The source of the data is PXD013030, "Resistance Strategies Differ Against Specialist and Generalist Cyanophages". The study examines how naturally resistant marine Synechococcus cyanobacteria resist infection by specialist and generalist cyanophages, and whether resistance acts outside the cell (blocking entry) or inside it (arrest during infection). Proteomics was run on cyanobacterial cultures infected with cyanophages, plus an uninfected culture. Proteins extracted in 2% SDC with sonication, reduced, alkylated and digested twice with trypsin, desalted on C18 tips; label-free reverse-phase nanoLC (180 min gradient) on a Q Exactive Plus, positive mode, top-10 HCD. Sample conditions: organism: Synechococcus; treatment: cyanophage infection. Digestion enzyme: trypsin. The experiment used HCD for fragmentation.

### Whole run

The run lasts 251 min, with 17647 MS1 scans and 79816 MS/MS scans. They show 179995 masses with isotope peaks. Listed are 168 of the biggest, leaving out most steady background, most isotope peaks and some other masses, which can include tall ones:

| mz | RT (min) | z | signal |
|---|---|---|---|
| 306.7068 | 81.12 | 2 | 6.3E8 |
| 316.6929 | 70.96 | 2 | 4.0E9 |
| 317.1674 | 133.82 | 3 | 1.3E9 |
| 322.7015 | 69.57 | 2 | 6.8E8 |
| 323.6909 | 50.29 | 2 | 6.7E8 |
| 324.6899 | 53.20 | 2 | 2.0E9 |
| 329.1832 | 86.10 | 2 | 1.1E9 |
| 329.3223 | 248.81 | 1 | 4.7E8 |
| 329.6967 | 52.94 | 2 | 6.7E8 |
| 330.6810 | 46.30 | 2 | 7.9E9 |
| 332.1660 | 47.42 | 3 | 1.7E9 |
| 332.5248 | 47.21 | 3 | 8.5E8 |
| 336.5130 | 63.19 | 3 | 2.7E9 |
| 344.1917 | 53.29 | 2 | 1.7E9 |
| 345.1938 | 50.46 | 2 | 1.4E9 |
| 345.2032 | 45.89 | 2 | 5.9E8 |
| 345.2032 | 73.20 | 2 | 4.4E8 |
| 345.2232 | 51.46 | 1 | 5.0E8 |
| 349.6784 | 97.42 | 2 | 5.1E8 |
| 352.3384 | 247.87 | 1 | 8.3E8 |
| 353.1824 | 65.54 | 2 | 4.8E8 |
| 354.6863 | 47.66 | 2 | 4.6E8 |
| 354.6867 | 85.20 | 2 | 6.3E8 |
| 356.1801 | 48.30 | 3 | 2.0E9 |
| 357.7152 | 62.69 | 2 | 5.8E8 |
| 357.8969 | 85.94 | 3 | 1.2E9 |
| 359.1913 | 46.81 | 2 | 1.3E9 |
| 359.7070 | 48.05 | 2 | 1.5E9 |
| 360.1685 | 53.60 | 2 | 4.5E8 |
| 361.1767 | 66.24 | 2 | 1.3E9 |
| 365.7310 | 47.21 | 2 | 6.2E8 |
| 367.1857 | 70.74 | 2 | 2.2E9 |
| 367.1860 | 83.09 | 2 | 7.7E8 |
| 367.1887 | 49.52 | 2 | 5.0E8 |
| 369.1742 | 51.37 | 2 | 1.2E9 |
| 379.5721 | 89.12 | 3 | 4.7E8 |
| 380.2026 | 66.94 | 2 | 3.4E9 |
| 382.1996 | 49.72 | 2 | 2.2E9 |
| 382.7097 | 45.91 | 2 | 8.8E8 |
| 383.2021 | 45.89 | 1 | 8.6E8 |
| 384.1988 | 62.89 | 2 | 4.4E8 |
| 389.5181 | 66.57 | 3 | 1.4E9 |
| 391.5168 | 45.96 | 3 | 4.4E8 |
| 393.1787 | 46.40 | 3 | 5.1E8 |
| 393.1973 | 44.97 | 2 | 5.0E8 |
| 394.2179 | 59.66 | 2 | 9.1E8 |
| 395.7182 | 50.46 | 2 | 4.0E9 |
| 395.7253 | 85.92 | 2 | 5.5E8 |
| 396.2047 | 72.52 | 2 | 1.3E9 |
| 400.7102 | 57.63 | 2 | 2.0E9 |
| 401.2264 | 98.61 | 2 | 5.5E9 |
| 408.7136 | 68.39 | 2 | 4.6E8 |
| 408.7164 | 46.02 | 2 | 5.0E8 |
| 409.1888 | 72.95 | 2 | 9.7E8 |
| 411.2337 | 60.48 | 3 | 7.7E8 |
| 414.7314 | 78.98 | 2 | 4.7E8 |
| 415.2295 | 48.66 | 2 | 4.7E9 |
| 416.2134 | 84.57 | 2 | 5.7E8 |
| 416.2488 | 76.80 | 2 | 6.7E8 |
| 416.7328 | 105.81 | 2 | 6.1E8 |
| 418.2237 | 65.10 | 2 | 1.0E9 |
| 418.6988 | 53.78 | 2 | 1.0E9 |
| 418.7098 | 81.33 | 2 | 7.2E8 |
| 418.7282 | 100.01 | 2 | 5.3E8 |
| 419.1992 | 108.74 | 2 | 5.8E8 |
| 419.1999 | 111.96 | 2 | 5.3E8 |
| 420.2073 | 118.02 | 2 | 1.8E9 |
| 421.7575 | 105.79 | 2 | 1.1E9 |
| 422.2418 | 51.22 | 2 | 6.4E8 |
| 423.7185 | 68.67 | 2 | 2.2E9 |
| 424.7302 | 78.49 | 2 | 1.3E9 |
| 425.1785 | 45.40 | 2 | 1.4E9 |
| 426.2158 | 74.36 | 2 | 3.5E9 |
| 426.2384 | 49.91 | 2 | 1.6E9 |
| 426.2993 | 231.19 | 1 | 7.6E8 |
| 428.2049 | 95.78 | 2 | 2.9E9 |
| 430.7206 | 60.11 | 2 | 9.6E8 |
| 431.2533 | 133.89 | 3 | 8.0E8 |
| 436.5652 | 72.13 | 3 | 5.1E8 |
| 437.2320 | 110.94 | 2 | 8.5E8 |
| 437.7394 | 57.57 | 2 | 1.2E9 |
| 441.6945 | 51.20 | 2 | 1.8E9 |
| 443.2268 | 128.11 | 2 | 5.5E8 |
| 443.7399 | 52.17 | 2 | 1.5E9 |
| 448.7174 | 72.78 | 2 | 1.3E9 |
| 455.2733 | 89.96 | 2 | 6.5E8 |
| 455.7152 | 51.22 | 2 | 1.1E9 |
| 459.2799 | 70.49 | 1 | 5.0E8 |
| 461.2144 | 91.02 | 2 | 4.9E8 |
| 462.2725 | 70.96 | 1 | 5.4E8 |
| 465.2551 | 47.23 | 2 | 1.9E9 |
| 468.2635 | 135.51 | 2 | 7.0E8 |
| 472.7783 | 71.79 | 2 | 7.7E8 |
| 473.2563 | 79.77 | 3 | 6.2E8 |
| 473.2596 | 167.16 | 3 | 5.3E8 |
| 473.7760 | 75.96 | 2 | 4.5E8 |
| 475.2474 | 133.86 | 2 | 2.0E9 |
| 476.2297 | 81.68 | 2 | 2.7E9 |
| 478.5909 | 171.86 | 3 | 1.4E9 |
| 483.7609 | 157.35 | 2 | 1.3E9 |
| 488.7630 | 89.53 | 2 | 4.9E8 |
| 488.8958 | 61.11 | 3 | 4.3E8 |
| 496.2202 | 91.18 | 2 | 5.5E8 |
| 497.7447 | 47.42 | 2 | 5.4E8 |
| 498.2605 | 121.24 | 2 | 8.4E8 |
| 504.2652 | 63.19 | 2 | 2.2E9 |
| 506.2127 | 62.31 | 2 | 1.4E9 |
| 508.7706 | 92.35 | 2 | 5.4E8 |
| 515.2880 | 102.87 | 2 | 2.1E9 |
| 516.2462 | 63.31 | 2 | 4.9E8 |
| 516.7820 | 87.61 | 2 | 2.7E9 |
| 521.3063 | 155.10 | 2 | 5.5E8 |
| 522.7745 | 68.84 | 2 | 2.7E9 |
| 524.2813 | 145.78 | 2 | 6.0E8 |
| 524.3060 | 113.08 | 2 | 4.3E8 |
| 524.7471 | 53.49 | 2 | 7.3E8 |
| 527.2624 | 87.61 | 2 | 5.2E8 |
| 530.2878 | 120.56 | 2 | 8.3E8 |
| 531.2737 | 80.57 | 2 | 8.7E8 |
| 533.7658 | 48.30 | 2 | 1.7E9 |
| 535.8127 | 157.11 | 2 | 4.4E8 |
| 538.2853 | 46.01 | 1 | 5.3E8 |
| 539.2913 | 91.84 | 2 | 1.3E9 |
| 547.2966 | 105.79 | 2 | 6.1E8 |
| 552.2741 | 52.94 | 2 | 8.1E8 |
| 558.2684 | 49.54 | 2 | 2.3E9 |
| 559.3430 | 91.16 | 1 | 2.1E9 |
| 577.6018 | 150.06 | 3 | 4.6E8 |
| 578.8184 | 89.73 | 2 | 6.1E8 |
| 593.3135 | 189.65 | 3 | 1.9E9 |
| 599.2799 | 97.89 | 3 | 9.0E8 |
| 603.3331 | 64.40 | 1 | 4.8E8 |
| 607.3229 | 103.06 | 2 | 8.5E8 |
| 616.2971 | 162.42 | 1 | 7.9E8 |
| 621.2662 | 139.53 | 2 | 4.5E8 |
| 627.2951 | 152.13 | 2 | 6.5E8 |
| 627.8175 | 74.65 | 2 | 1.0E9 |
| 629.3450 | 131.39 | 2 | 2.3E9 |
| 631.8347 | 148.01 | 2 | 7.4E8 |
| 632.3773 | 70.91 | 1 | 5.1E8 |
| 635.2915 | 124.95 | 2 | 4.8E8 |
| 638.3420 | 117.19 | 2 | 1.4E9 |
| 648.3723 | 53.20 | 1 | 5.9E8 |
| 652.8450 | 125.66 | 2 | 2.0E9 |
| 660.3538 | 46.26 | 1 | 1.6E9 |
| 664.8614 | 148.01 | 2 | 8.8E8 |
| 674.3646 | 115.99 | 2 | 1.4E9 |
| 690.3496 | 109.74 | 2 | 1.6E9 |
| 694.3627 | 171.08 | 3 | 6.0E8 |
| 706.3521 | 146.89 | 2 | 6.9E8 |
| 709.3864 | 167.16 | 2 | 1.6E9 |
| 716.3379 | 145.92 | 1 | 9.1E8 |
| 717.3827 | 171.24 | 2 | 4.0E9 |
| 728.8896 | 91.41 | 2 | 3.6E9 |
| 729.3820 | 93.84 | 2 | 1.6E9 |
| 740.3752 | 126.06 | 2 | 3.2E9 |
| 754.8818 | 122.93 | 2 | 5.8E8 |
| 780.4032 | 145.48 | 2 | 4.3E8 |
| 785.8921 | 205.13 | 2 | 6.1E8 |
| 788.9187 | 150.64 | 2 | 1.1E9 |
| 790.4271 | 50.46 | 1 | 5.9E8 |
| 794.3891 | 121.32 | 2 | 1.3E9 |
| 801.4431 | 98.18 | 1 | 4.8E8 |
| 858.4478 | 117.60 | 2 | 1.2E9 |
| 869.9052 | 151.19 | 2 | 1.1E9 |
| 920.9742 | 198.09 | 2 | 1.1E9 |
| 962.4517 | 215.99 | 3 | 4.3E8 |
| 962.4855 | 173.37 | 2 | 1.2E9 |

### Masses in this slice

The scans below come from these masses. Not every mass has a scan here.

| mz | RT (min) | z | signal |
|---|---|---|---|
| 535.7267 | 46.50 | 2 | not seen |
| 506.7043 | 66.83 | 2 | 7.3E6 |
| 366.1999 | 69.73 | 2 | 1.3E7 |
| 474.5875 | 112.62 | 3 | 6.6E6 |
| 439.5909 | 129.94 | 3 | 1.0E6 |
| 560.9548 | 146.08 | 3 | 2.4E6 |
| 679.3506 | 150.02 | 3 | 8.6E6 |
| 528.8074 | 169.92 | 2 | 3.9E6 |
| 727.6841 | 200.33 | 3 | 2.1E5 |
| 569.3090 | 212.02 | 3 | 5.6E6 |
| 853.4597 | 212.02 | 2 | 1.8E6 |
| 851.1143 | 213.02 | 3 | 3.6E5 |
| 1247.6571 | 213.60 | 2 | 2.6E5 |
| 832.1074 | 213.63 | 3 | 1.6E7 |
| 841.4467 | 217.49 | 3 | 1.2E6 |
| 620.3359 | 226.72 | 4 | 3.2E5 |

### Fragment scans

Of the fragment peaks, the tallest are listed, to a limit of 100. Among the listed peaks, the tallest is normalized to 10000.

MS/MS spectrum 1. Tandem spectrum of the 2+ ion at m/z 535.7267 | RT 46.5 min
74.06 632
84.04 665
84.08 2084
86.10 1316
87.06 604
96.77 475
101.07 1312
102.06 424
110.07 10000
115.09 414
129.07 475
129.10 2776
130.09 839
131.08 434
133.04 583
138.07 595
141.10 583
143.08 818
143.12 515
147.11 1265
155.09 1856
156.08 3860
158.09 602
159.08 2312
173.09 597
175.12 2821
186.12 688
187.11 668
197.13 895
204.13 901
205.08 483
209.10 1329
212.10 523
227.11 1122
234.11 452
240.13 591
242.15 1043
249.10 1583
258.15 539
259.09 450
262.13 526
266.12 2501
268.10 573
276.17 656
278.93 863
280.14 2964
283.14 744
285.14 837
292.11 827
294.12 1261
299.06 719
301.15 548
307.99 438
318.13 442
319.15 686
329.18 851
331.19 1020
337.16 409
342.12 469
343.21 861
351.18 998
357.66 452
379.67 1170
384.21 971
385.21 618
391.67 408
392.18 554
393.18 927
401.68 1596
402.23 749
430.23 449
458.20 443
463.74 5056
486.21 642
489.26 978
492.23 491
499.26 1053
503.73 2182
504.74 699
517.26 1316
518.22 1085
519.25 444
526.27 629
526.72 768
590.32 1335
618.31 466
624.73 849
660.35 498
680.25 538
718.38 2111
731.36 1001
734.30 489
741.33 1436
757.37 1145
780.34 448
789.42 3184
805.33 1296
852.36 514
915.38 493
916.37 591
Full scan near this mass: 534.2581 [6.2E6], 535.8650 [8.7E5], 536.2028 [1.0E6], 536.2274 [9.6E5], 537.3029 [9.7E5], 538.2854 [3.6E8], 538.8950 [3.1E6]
Peak assignments:
156.08 → y1
227.11 → y2
734.30 → y7
805.33 → y8
266.12 → b2
337.16 → b3
915.38 → b9
458.20 → b9 2+
138.07 → y1-H2O
209.10 → y2-H2O
741.33 → y8-CH4SO
916.37 → y9-NH3
249.10 → b2-NH3
319.15 → b3-H2O
780.34 → b8-CH4SO
503.73 → precursor-CH4SO 2+
526.72 → precursor-H2O 2+
74.06 → imm. T
84.04 → imm. Q-NH3
101.07 → imm. Q
110.07 → imm. H
Proposed peptides:
- HQAGTM[Oxidation]AMAH 20%
- HQAGTMAM[Oxidation]AH 15%
These differ only in where the modification sits.

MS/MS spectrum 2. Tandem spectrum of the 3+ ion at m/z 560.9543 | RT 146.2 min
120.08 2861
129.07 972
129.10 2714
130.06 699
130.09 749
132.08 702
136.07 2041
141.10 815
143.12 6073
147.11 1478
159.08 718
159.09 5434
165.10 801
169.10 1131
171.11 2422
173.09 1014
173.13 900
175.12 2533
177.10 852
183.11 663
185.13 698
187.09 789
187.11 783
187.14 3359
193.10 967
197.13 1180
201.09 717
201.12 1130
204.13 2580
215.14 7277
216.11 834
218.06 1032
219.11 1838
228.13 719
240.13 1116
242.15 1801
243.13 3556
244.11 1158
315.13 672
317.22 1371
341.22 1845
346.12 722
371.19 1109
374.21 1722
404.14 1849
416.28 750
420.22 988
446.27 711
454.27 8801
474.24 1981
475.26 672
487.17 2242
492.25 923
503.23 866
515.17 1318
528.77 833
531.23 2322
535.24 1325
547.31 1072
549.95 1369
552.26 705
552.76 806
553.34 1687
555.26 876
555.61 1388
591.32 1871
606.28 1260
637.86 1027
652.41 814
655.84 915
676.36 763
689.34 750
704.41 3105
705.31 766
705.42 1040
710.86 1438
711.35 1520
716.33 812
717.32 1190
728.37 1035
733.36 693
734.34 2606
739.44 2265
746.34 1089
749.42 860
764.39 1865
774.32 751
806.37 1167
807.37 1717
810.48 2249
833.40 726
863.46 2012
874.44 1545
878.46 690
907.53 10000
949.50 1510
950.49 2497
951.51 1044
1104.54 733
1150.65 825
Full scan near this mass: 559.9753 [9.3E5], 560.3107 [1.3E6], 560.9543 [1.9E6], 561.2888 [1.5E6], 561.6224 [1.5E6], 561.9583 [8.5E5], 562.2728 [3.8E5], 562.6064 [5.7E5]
Peak assignments:
147.11 → y1
204.13 → y2
317.22 → y3
416.28 → y4
553.34 → y5
652.41 → y6
739.44 → y7
810.48 → y8
907.53 → y9
454.27 → y9 2+
547.31 → y10 2+
655.84 → y12 2+
243.13 → b2
371.19 → b3
774.32 → b6
129.10 → y1-H2O
130.09 → y1-NH3
187.11 → y2-NH3
710.86 → y13-H2O 2+
711.35 → y13-NH3 2+
215.14 → a2
346.12 → int. QC[Carbamidomethyl]G
404.14 → int. C[Carbamidomethyl]GW
492.25 → int. PASVH
591.32 → int. PASVHV
159.09 → imm. W
Proposed peptides:
- LEQC[Carbamidomethyl]GWPASVHVIGK 99%

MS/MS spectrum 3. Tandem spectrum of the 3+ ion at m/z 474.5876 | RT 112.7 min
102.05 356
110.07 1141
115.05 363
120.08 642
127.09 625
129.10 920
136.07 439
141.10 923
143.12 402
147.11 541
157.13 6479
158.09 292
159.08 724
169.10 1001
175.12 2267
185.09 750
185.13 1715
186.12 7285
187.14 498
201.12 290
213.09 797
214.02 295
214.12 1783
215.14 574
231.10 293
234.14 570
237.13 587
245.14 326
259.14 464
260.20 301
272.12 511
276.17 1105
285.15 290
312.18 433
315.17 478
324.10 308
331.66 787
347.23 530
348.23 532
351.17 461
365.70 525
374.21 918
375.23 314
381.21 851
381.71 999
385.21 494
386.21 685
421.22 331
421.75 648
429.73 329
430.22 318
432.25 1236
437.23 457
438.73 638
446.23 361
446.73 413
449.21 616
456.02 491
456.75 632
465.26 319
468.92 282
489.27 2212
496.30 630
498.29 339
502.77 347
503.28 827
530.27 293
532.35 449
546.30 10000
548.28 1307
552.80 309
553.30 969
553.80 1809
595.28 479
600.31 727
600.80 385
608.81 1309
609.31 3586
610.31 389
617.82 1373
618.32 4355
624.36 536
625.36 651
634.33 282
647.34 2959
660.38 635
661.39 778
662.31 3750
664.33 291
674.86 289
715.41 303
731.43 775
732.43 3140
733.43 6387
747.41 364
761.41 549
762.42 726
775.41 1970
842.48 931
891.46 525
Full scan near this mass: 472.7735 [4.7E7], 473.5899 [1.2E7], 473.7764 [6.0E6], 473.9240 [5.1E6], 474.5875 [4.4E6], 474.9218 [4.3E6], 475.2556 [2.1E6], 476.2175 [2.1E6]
Peak assignments:
175.12 → y1
276.17 → y2
375.23 → y3
432.25 → y4
489.27 → y5
245.14 → y5 2+
546.30 → y6
647.34 → y7
213.09 → b2
449.21 → b4
548.28 → b5
331.66 → b6 2+
775.41 → b7
438.73 → b8 2+
158.09 → y1-NH3
259.14 → y2-NH3
315.17 → y7-H2O 2+
530.27 → b5-H2O
429.73 → b8-H2O 2+
430.22 → b8-NH3 2+
185.09 → a2
421.22 → a4
747.41 → a7
214.12 → int. GGV
660.38 → int. PVHVNI
110.07 → imm. H
Proposed peptides:
- DPVHVNITGGGVTR 99%

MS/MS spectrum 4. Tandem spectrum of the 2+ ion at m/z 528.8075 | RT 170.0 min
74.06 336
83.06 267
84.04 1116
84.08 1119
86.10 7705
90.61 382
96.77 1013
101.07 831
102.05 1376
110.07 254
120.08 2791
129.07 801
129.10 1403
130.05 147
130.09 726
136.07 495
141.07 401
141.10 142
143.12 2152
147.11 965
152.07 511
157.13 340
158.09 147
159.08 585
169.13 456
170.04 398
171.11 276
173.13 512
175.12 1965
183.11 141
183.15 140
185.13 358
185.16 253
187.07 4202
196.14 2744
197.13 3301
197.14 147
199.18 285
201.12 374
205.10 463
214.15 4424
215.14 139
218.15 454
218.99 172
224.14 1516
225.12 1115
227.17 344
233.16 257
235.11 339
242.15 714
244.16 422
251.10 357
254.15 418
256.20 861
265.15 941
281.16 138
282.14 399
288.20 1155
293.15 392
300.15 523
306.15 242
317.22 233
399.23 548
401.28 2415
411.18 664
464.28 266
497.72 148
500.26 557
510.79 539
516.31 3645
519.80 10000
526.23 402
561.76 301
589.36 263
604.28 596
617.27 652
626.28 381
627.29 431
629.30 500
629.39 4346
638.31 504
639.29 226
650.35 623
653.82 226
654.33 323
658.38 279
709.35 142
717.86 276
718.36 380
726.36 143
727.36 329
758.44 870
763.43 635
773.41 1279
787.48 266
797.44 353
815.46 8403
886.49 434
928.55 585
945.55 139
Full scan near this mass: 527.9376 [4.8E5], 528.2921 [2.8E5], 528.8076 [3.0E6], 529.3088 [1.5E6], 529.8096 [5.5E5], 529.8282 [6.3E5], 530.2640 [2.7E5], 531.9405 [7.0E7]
Peak assignments:
175.12 → y1
288.20 → y2
401.28 → y3
516.31 → y4
629.39 → y5
758.44 → y6
815.46 → y7
928.55 → y8
242.15 → b2
158.09 → y1-NH3
797.44 → y7-H2O
399.23 → y7-H2O 2+
224.14 → b2-H2O
225.12 → b2-NH3
281.16 → b3-H2O
282.14 → b3-NH3
411.18 → b4-NH3
638.31 → b6-H2O
639.29 → b6-NH3
101.07 → a1
214.15 → a2
519.80 → precursor-H2O 2+
143.12 → int. IG-CO
159.08 → int. GE-CO
171.11 → int. IG
187.07 → int. GE
199.18 → int. LL-CO
227.17 → int. LL
84.04 → imm. E-H2O
86.10 → imm. L/I
102.05 → imm. E
Proposed peptides:
- QIGELDLLR 99%

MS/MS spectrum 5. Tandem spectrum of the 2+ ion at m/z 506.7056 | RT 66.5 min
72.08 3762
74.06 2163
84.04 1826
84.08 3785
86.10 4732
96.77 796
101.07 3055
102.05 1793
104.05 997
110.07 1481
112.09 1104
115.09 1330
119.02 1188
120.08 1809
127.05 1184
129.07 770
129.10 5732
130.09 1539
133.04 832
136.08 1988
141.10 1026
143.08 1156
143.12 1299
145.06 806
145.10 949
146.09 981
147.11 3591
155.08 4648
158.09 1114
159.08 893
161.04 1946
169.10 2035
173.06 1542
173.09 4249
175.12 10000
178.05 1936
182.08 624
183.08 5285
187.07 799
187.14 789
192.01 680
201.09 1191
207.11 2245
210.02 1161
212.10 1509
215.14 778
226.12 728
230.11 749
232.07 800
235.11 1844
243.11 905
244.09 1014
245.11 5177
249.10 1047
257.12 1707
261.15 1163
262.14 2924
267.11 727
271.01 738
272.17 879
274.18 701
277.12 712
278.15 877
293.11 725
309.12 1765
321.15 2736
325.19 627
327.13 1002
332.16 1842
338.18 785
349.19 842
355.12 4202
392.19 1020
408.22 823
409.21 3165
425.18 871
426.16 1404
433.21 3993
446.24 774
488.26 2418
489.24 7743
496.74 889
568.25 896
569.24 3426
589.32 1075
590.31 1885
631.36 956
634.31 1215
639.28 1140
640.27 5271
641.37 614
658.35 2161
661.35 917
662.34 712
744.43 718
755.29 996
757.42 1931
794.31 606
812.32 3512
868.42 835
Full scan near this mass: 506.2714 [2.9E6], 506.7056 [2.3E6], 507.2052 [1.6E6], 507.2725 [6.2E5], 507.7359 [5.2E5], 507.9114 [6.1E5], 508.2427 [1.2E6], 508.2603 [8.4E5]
Peak assignments:
147.11 → y1
262.14 → y2
409.21 → y3
569.24 → y4
640.27 → y5
755.29 → y6
812.32 → y7
201.09 → b2
129.10 → y1-H2O
130.09 → y1-NH3
245.11 → y2-NH3
794.31 → y7-H2O
183.08 → b2-H2O
355.12 → b4-H2O
426.16 → b5-H2O
102.05 → a1
173.09 → a2
230.11 → a3
244.09 → int. AGD
84.04 → imm. E-H2O
84.08 → imm. K-NH3
120.08 → imm. F
133.04 → imm. C(cam)
Proposed peptides:
- EAGDAC[Carbamidomethyl]FN[Deamidated]K 99%

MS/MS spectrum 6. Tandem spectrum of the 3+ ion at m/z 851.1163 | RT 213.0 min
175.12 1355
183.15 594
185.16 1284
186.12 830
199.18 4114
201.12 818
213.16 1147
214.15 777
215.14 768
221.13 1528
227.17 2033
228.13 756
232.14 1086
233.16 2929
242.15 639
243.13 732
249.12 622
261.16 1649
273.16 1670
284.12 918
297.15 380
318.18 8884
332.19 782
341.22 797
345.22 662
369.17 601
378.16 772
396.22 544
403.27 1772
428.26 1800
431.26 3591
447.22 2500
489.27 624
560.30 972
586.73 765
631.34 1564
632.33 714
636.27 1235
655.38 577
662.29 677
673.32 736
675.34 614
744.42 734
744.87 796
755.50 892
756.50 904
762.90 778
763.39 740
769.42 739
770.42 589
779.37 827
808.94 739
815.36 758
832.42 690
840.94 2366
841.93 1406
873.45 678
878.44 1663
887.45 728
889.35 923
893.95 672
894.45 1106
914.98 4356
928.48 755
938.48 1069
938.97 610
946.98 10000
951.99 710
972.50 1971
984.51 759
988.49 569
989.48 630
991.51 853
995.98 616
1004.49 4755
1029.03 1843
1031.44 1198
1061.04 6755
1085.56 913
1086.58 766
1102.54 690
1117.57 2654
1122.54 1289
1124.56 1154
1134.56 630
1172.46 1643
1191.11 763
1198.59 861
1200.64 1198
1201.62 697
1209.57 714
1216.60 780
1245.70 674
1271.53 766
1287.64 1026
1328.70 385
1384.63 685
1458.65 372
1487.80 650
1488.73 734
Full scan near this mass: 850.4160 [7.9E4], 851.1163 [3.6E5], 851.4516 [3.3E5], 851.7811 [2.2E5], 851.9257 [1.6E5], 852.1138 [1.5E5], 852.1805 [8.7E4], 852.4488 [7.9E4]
Peak assignments:
175.12 → y1
232.14 → y2
428.26 → y4
655.38 → y6
769.42 → y7
762.90 → y13 2+
840.94 → y15 2+
946.98 → y17 2+
1004.49 → y18 2+
1061.04 → y19 2+
1117.57 → y20 2+
1191.11 → y21 2+
318.18 → b3
431.26 → b4
928.48 → b9
808.94 → y15-CH4SO 2+
914.98 → y17-CH4SO 2+
972.50 → y18-CH4SO 2+
995.98 → y18-NH3 2+
1029.03 → y19-CH4SO 2+
403.27 → a4
369.17 → int. PDGV
489.27 → int. FIID
Proposed peptides:
- GLFIIDPDGVIM[Oxidation]H[Carbamidomethyl]STINNLPVGR 70%

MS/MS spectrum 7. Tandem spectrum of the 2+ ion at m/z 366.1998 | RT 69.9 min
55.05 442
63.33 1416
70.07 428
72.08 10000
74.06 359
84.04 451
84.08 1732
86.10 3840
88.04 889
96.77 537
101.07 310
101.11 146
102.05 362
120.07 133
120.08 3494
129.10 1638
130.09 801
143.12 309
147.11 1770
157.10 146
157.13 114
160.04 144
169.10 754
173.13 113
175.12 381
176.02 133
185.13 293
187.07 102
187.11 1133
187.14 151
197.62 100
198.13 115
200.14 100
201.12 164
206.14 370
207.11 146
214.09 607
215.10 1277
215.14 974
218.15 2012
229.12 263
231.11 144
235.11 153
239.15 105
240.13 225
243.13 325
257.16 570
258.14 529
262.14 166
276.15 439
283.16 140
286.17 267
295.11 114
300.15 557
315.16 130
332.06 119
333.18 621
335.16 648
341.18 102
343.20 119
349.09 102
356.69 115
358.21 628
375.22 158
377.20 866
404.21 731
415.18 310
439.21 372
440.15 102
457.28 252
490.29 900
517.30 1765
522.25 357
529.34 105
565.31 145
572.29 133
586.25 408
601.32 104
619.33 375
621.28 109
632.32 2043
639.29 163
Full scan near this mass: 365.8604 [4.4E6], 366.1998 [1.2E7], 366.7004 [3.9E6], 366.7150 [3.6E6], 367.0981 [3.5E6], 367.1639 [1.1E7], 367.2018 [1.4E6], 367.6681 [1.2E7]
Peak assignments:
147.11 → y1
218.15 → y2
333.18 → y3
404.21 → y4
517.30 → y5
632.32 → y6
215.10 → b2
129.10 → y1-H2O
130.09 → y1-NH3
200.14 → y2-H2O
201.12 → y2-NH3
315.16 → y3-H2O
187.11 → a2
157.13 → int. LA-CO
185.13 → int. LA
187.07 → int. AD
229.12 → int. DL
300.15 → int. DLA
415.18 → int. DLAD
72.08 → imm. V
84.08 → imm. K-NH3
86.10 → imm. L/I
88.04 → imm. D
101.11 → imm. K
Proposed peptides:
- VDLADAK 99%

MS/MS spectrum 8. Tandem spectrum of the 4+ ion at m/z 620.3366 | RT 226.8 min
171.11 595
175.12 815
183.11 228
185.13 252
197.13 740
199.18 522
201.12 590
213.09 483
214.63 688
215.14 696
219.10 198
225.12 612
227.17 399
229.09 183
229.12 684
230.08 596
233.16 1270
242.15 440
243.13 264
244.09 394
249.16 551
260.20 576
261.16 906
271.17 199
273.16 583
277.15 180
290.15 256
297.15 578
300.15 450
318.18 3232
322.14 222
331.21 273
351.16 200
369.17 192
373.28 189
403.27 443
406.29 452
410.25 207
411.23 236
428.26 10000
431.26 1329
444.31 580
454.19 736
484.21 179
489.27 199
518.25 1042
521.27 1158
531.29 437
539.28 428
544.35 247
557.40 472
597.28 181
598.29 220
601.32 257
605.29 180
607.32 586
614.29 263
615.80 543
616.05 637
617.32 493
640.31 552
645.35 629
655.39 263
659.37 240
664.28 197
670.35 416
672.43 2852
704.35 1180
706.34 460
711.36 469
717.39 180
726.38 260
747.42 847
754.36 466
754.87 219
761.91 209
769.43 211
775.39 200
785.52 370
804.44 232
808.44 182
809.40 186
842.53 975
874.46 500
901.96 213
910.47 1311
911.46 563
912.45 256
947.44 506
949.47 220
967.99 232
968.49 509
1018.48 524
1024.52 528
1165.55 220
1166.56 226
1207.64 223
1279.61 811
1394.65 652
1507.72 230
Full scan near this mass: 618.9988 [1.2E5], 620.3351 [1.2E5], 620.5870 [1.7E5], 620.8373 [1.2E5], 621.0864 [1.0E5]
Peak assignments:
175.12 → y1
331.21 → y3
428.26 → y4
214.63 → y4 2+
271.17 → y5 2+
655.39 → y6
769.43 → y7
1207.64 → y11
726.38 → y13 2+
804.44 → y15 2+
910.47 → y17 2+
607.32 → y17 3+
967.99 → y18 2+
1024.52 → y19 2+
171.11 → b2
318.18 → b3
431.26 → b4
544.35 → b5
659.37 → b6
410.25 → y4-H2O
411.23 → y4-NH3
717.39 → y13-H2O 2+
901.96 → y17-NH3 2+
403.27 → a4
369.17 → int. PDGV
489.27 → int. FIID
968.49 → y18 2+ M+1
Proposed peptides:
- GLFIIDPDGVIMHSTINNLPVGR 99%

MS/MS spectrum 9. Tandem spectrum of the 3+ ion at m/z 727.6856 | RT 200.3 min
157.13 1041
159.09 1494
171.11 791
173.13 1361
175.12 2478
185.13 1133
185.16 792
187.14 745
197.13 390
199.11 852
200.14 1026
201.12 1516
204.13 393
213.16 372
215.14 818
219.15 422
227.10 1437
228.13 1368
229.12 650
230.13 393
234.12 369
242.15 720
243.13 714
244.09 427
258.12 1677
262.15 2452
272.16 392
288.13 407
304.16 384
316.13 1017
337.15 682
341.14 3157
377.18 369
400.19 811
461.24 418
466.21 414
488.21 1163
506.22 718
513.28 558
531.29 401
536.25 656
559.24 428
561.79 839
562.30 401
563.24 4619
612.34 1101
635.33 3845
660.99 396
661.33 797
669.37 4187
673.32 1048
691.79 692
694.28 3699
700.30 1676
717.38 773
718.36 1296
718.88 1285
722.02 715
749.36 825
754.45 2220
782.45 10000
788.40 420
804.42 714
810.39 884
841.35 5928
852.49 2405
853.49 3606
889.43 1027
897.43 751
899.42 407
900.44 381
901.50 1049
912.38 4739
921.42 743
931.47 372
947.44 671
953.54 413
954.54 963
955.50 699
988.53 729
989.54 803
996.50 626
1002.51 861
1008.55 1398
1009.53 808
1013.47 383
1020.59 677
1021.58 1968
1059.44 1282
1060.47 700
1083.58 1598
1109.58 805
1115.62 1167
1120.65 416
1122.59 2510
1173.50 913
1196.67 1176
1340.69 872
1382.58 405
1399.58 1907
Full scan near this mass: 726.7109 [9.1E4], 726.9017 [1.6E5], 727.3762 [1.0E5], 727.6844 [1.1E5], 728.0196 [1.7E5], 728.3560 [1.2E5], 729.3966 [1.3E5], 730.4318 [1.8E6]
Peak assignments:
175.12 → y1
262.15 → y2
377.18 → y3
506.22 → y4
563.24 → y5
694.28 → y6
841.35 → y7
912.38 → y8
1059.44 → y9
1173.50 → y10
1399.58 → y12
700.30 → y12 2+
400.19 → b4
513.28 → b5
612.34 → b6
669.37 → b7
782.45 → b8
1008.55 → b10
1122.59 → b11
561.79 → b11 2+
635.33 → b12 2+
1340.69 → b13
488.21 → y4-H2O
691.79 → y12-NH3 2+
754.45 → a8
171.11 → int. GL
185.16 → int. LV-CO
199.11 → int. PE-CO
201.12 → int. DL-CO
213.16 → int. LV
227.10 → int. PE
229.12 → int. DL
244.09 → int. EN
341.14 → int. PEN
559.24 → int. PENFA
Proposed peptides:
- RGADLVGLPENFAFMGEDSR 99%

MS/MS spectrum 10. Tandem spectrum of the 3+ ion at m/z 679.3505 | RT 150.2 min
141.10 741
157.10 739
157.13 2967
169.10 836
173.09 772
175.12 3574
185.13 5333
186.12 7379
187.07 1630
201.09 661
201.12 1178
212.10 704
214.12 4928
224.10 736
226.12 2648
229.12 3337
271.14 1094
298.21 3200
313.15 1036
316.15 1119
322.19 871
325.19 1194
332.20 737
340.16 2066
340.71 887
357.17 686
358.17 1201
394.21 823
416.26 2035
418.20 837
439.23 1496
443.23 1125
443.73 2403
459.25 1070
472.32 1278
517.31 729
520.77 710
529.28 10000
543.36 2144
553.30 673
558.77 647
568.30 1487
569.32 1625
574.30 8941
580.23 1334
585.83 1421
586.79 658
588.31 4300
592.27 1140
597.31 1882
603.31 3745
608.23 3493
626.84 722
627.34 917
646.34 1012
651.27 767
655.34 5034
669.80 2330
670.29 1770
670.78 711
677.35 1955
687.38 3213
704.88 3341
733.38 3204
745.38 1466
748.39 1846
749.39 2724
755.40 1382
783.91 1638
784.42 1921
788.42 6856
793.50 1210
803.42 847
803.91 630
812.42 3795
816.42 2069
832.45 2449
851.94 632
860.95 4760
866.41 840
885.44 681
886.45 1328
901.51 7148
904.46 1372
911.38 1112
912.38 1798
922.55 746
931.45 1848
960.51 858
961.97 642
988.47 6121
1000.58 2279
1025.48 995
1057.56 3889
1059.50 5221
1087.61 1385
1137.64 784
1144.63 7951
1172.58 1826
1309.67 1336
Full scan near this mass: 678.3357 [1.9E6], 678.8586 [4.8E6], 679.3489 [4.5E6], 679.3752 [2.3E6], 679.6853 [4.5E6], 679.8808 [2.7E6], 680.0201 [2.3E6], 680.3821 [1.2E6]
Peak assignments:
175.12 → y1
472.32 → y4
543.36 → y5
340.71 → y6 2+
793.50 → y7
922.55 → y8
1137.64 → y10
569.32 → y10 2+
626.84 → y11 2+
1309.67 → y12
655.34 → y12 2+
704.88 → y13 2+
755.40 → y14 2+
783.91 → y15 2+
812.42 → y16 2+
860.95 → y17 2+
574.30 → y17 3+
904.46 → y18 2+
603.31 → y18 3+
229.12 → b2
316.15 → b3
332.20 → y6-NH3 2+
646.34 → y12-H2O 2+
803.42 → y16-H2O 2+
803.91 → y16-NH3 2+
851.94 → y17-H2O 2+
866.41 → b18-NH3 2+
201.12 → a2
212.10 → int. PGG
298.21 → int. ALL
313.15 → int. PGGT
322.19 → int. IHA
627.34 → y11 2+ M+1
784.42 → y15 2+ M+1
Proposed peptides:
- IDSPGGTVGDSQEIHAALLR 99%
Further peaks fit a co-eluting peptide: GELPQVSEALASR, 2+, precursor 678.86. Ions: b2 187.07, y5 517.31, y7 733.38, y8 832.45, y9 960.51, y10 1057.56

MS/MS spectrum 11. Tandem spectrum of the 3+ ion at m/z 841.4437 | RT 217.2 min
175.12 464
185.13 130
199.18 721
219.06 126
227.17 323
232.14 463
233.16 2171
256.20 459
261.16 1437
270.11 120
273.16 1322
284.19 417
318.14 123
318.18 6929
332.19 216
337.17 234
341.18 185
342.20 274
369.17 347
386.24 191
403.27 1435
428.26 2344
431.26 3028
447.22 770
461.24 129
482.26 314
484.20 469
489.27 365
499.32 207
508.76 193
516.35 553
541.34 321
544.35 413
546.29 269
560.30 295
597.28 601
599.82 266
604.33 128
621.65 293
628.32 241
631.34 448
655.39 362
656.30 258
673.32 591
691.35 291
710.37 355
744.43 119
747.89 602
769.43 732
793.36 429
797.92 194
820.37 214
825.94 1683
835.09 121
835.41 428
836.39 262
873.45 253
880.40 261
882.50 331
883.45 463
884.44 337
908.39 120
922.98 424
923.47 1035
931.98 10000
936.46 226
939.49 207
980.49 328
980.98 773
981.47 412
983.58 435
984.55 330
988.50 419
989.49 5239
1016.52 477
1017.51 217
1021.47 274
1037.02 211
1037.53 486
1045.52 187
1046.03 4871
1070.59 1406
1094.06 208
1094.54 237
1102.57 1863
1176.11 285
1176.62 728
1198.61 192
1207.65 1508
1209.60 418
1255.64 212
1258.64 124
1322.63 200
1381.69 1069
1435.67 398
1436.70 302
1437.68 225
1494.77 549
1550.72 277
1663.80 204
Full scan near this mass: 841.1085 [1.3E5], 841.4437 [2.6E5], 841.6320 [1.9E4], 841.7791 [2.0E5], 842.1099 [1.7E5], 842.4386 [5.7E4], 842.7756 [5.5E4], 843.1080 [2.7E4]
Peak assignments: no assignments
Proposed peptides: unknown

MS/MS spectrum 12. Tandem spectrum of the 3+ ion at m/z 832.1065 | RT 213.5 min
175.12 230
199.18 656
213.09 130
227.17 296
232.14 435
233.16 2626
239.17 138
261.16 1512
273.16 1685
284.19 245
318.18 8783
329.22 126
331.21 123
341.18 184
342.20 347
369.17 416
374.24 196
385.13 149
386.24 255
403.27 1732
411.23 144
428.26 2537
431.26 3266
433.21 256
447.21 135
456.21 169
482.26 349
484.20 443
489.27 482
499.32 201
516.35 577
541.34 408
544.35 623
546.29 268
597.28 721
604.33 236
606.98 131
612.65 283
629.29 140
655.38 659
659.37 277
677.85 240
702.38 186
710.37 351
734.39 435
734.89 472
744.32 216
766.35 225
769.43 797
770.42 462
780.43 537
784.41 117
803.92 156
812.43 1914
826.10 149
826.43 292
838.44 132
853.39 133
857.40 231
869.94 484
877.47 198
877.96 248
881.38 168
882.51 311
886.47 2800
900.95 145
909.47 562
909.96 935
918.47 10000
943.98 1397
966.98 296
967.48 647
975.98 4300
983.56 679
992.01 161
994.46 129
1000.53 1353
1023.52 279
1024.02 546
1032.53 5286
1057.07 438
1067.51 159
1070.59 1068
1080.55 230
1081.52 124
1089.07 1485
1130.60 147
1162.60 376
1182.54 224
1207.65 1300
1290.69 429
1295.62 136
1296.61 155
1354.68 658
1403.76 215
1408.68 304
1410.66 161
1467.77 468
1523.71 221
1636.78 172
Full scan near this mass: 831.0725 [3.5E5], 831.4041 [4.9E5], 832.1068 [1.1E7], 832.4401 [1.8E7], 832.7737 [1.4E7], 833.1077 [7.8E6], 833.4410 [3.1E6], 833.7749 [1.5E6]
Against scan 8, the neutral mass is about 15.98 Da heavier. Shared peaks include scan 8's b5, b6, y1, y3, y4, y6, y7 and y11. Moved by the same mass, divided by the ion's charge: scan 8's y13 2+ to 734.39, y15 2+ to 812.43, y17 2+ to 918.47, y18 2+ to 975.98, y19 2+ to 1032.53.
Peak assignments:
175.12 → y1
232.14 → y2
331.21 → y3
428.26 → y4
541.34 → y5
655.38 → y6
769.43 → y7
882.51 → y8
983.56 → y9
1070.59 → y10
1207.65 → y11
604.33 → y11 2+
1354.68 → y12
677.85 → y12 2+
1467.77 → y13
734.39 → y13 2+
812.43 → y15 2+
869.94 → y16 2+
918.47 → y17 2+
975.98 → y18 2+
1032.53 → y19 2+
1089.07 → y20 2+
1162.60 → y21 2+
318.18 → b3
431.26 → b4
544.35 → b5
659.37 → b6
411.23 → y4-NH3
1290.69 → y12-CH4SO
780.43 → y15-CH4SO 2+
803.92 → y15-NH3 2+
886.47 → y17-CH4SO 2+
909.47 → y17-H2O 2+
909.96 → y17-NH3 2+
943.98 → y18-CH4SO 2+
966.98 → y18-H2O 2+
967.48 → y18-NH3 2+
1000.53 → y19-CH4SO 2+
1023.52 → y19-H2O 2+
1024.02 → y19-NH3 2+
1057.07 → y20-CH4SO 2+
1080.55 → y20-NH3 2+
1130.60 → y21-CH4SO 2+
403.27 → a4
516.35 → a5
826.10 → precursor-H2O 3+
826.43 → precursor-NH3 3+
199.18 → int. II-CO
213.09 → int. DP
227.17 → int. II
233.16 → int. LF-CO
261.16 → int. LF
342.20 → int. IID
369.17 → int. PDGV
374.24 → int. LFI
385.13 → int. DPDG
482.26 → int. PDGVI
489.27 → int. FIID
629.29 → int. PDGVIM[Oxidation]
734.89 → y13 2+ M+1
Proposed peptides:
- GLFIIDPDGVIM[Oxidation]HSTINNLPVGR 99%

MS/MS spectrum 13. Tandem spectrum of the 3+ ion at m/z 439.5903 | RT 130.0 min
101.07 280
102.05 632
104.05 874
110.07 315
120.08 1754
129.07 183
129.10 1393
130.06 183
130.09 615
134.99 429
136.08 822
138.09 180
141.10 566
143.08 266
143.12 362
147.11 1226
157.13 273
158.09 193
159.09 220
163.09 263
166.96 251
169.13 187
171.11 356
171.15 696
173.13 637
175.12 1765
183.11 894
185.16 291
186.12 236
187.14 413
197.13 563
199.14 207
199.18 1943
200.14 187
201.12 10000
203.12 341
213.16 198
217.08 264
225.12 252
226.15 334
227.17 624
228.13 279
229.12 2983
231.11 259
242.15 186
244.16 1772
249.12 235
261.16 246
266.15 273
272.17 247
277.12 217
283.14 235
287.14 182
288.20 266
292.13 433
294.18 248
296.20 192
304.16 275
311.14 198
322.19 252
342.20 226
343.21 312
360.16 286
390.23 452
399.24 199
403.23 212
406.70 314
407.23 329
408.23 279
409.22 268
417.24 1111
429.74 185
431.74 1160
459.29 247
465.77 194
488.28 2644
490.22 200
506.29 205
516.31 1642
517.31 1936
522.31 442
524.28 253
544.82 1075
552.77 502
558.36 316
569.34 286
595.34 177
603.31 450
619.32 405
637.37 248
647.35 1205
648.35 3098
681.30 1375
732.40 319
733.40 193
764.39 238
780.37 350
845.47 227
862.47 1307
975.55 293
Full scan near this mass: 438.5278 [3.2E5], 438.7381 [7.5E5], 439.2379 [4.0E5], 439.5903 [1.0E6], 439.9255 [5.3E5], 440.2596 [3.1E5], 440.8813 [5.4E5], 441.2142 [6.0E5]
Peak assignments:
147.11 → y1
244.16 → y2
407.23 → y3
506.29 → y4
403.23 → y6 2+
862.47 → y7
431.74 → y7 2+
975.55 → y8
488.28 → y8 2+
544.82 → y9 2+
229.12 → b2
342.20 → b3
129.10 → y1-H2O
130.09 → y1-NH3
226.15 → y2-H2O
201.12 → a2
399.24 → int. NK[Carbamidomethyl]V
136.08 → imm. Y
Proposed peptides:
- DLILGNK[Carbamidomethyl]VYPK 75%

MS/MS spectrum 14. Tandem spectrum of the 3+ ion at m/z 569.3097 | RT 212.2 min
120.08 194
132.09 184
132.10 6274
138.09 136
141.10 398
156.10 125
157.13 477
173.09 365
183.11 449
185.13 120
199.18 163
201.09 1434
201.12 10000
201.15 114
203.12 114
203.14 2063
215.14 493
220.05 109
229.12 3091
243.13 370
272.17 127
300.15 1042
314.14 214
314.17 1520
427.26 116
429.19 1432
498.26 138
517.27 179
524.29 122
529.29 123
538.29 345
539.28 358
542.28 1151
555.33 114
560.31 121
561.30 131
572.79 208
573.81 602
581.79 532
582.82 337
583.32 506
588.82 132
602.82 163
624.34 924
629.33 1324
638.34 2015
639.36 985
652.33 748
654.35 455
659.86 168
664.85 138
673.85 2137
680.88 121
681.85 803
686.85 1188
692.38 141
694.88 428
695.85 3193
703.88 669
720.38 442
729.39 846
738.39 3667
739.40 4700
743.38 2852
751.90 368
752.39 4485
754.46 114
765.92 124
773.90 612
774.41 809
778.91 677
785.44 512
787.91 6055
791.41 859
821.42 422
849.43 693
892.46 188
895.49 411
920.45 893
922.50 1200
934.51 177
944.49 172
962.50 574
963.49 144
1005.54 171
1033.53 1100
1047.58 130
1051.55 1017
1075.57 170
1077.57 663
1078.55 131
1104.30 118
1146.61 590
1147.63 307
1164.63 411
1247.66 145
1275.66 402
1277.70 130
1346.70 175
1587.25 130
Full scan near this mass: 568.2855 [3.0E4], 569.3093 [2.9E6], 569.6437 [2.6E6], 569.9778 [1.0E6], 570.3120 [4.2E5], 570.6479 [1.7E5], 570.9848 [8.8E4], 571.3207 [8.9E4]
Peak assignments:
132.10 → y1
203.14 → y2
785.44 → y7
922.50 → y8
1051.55 → y9
1164.63 → y10
582.82 → y10 2+
1277.70 → y11
639.36 → y11 2+
703.88 → y12 2+
739.40 → y13 2+
229.12 → b2
300.15 → b3
429.19 → b4
542.28 → b5
1077.57 → b9
539.28 → b9 2+
652.33 → b11 2+
695.85 → b12 2+
752.39 → b13 2+
787.91 → b14 2+
185.13 → y2-H2O
1033.53 → y9-H2O
517.27 → y9-H2O 2+
1146.61 → y10-H2O
573.81 → y10-H2O 2+
694.88 → y12-H2O 2+
686.85 → b12-H2O 2+
743.38 → b13-H2O 2+
778.91 → b14-H2O 2+
201.12 → a2
173.09 → int. AE-CO
201.09 → int. AE
215.14 → int. EL-CO
243.13 → int. EL
314.17 → int. LAE
498.26 → int. PESLA
Proposed peptides:
- DLAELIEHRPESLAL 99%

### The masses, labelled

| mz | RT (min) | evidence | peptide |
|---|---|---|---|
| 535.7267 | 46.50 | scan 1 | HQAGTM[Oxidation]AMAH (only a guess) |
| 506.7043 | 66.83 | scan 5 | EAGDAC[Carbamidomethyl]FN[Deamidated]K |
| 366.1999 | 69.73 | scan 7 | VDLADAK |
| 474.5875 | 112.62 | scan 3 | DPVHVNITGGGVTR |
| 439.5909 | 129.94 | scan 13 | DLILGNK[Carbamidomethyl]VYPK (uncertain) |
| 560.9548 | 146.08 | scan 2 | LEQC[Carbamidomethyl]GWPASVHVIGK |
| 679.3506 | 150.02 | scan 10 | IDSPGGTVGDSQEIHAALLR |
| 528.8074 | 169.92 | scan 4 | QIGELDLLR |
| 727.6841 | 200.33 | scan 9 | RGADLVGLPENFAFMGEDSR |
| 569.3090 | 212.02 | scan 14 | DLAELIEHRPESLAL |
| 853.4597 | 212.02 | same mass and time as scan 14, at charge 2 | DLAELIEHRPESLAL |
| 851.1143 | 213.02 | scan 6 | GLFIIDPDGVIM[Oxidation]H[Carbamidomethyl]STINNLPVGR (uncertain) |
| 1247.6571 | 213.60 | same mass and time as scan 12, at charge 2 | GLFIIDPDGVIM[Oxidation]HSTINNLPVGR |
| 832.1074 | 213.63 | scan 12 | GLFIIDPDGVIM[Oxidation]HSTINNLPVGR |
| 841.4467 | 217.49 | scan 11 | no label |
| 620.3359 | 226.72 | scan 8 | GLFIIDPDGVIMHSTINNLPVGR |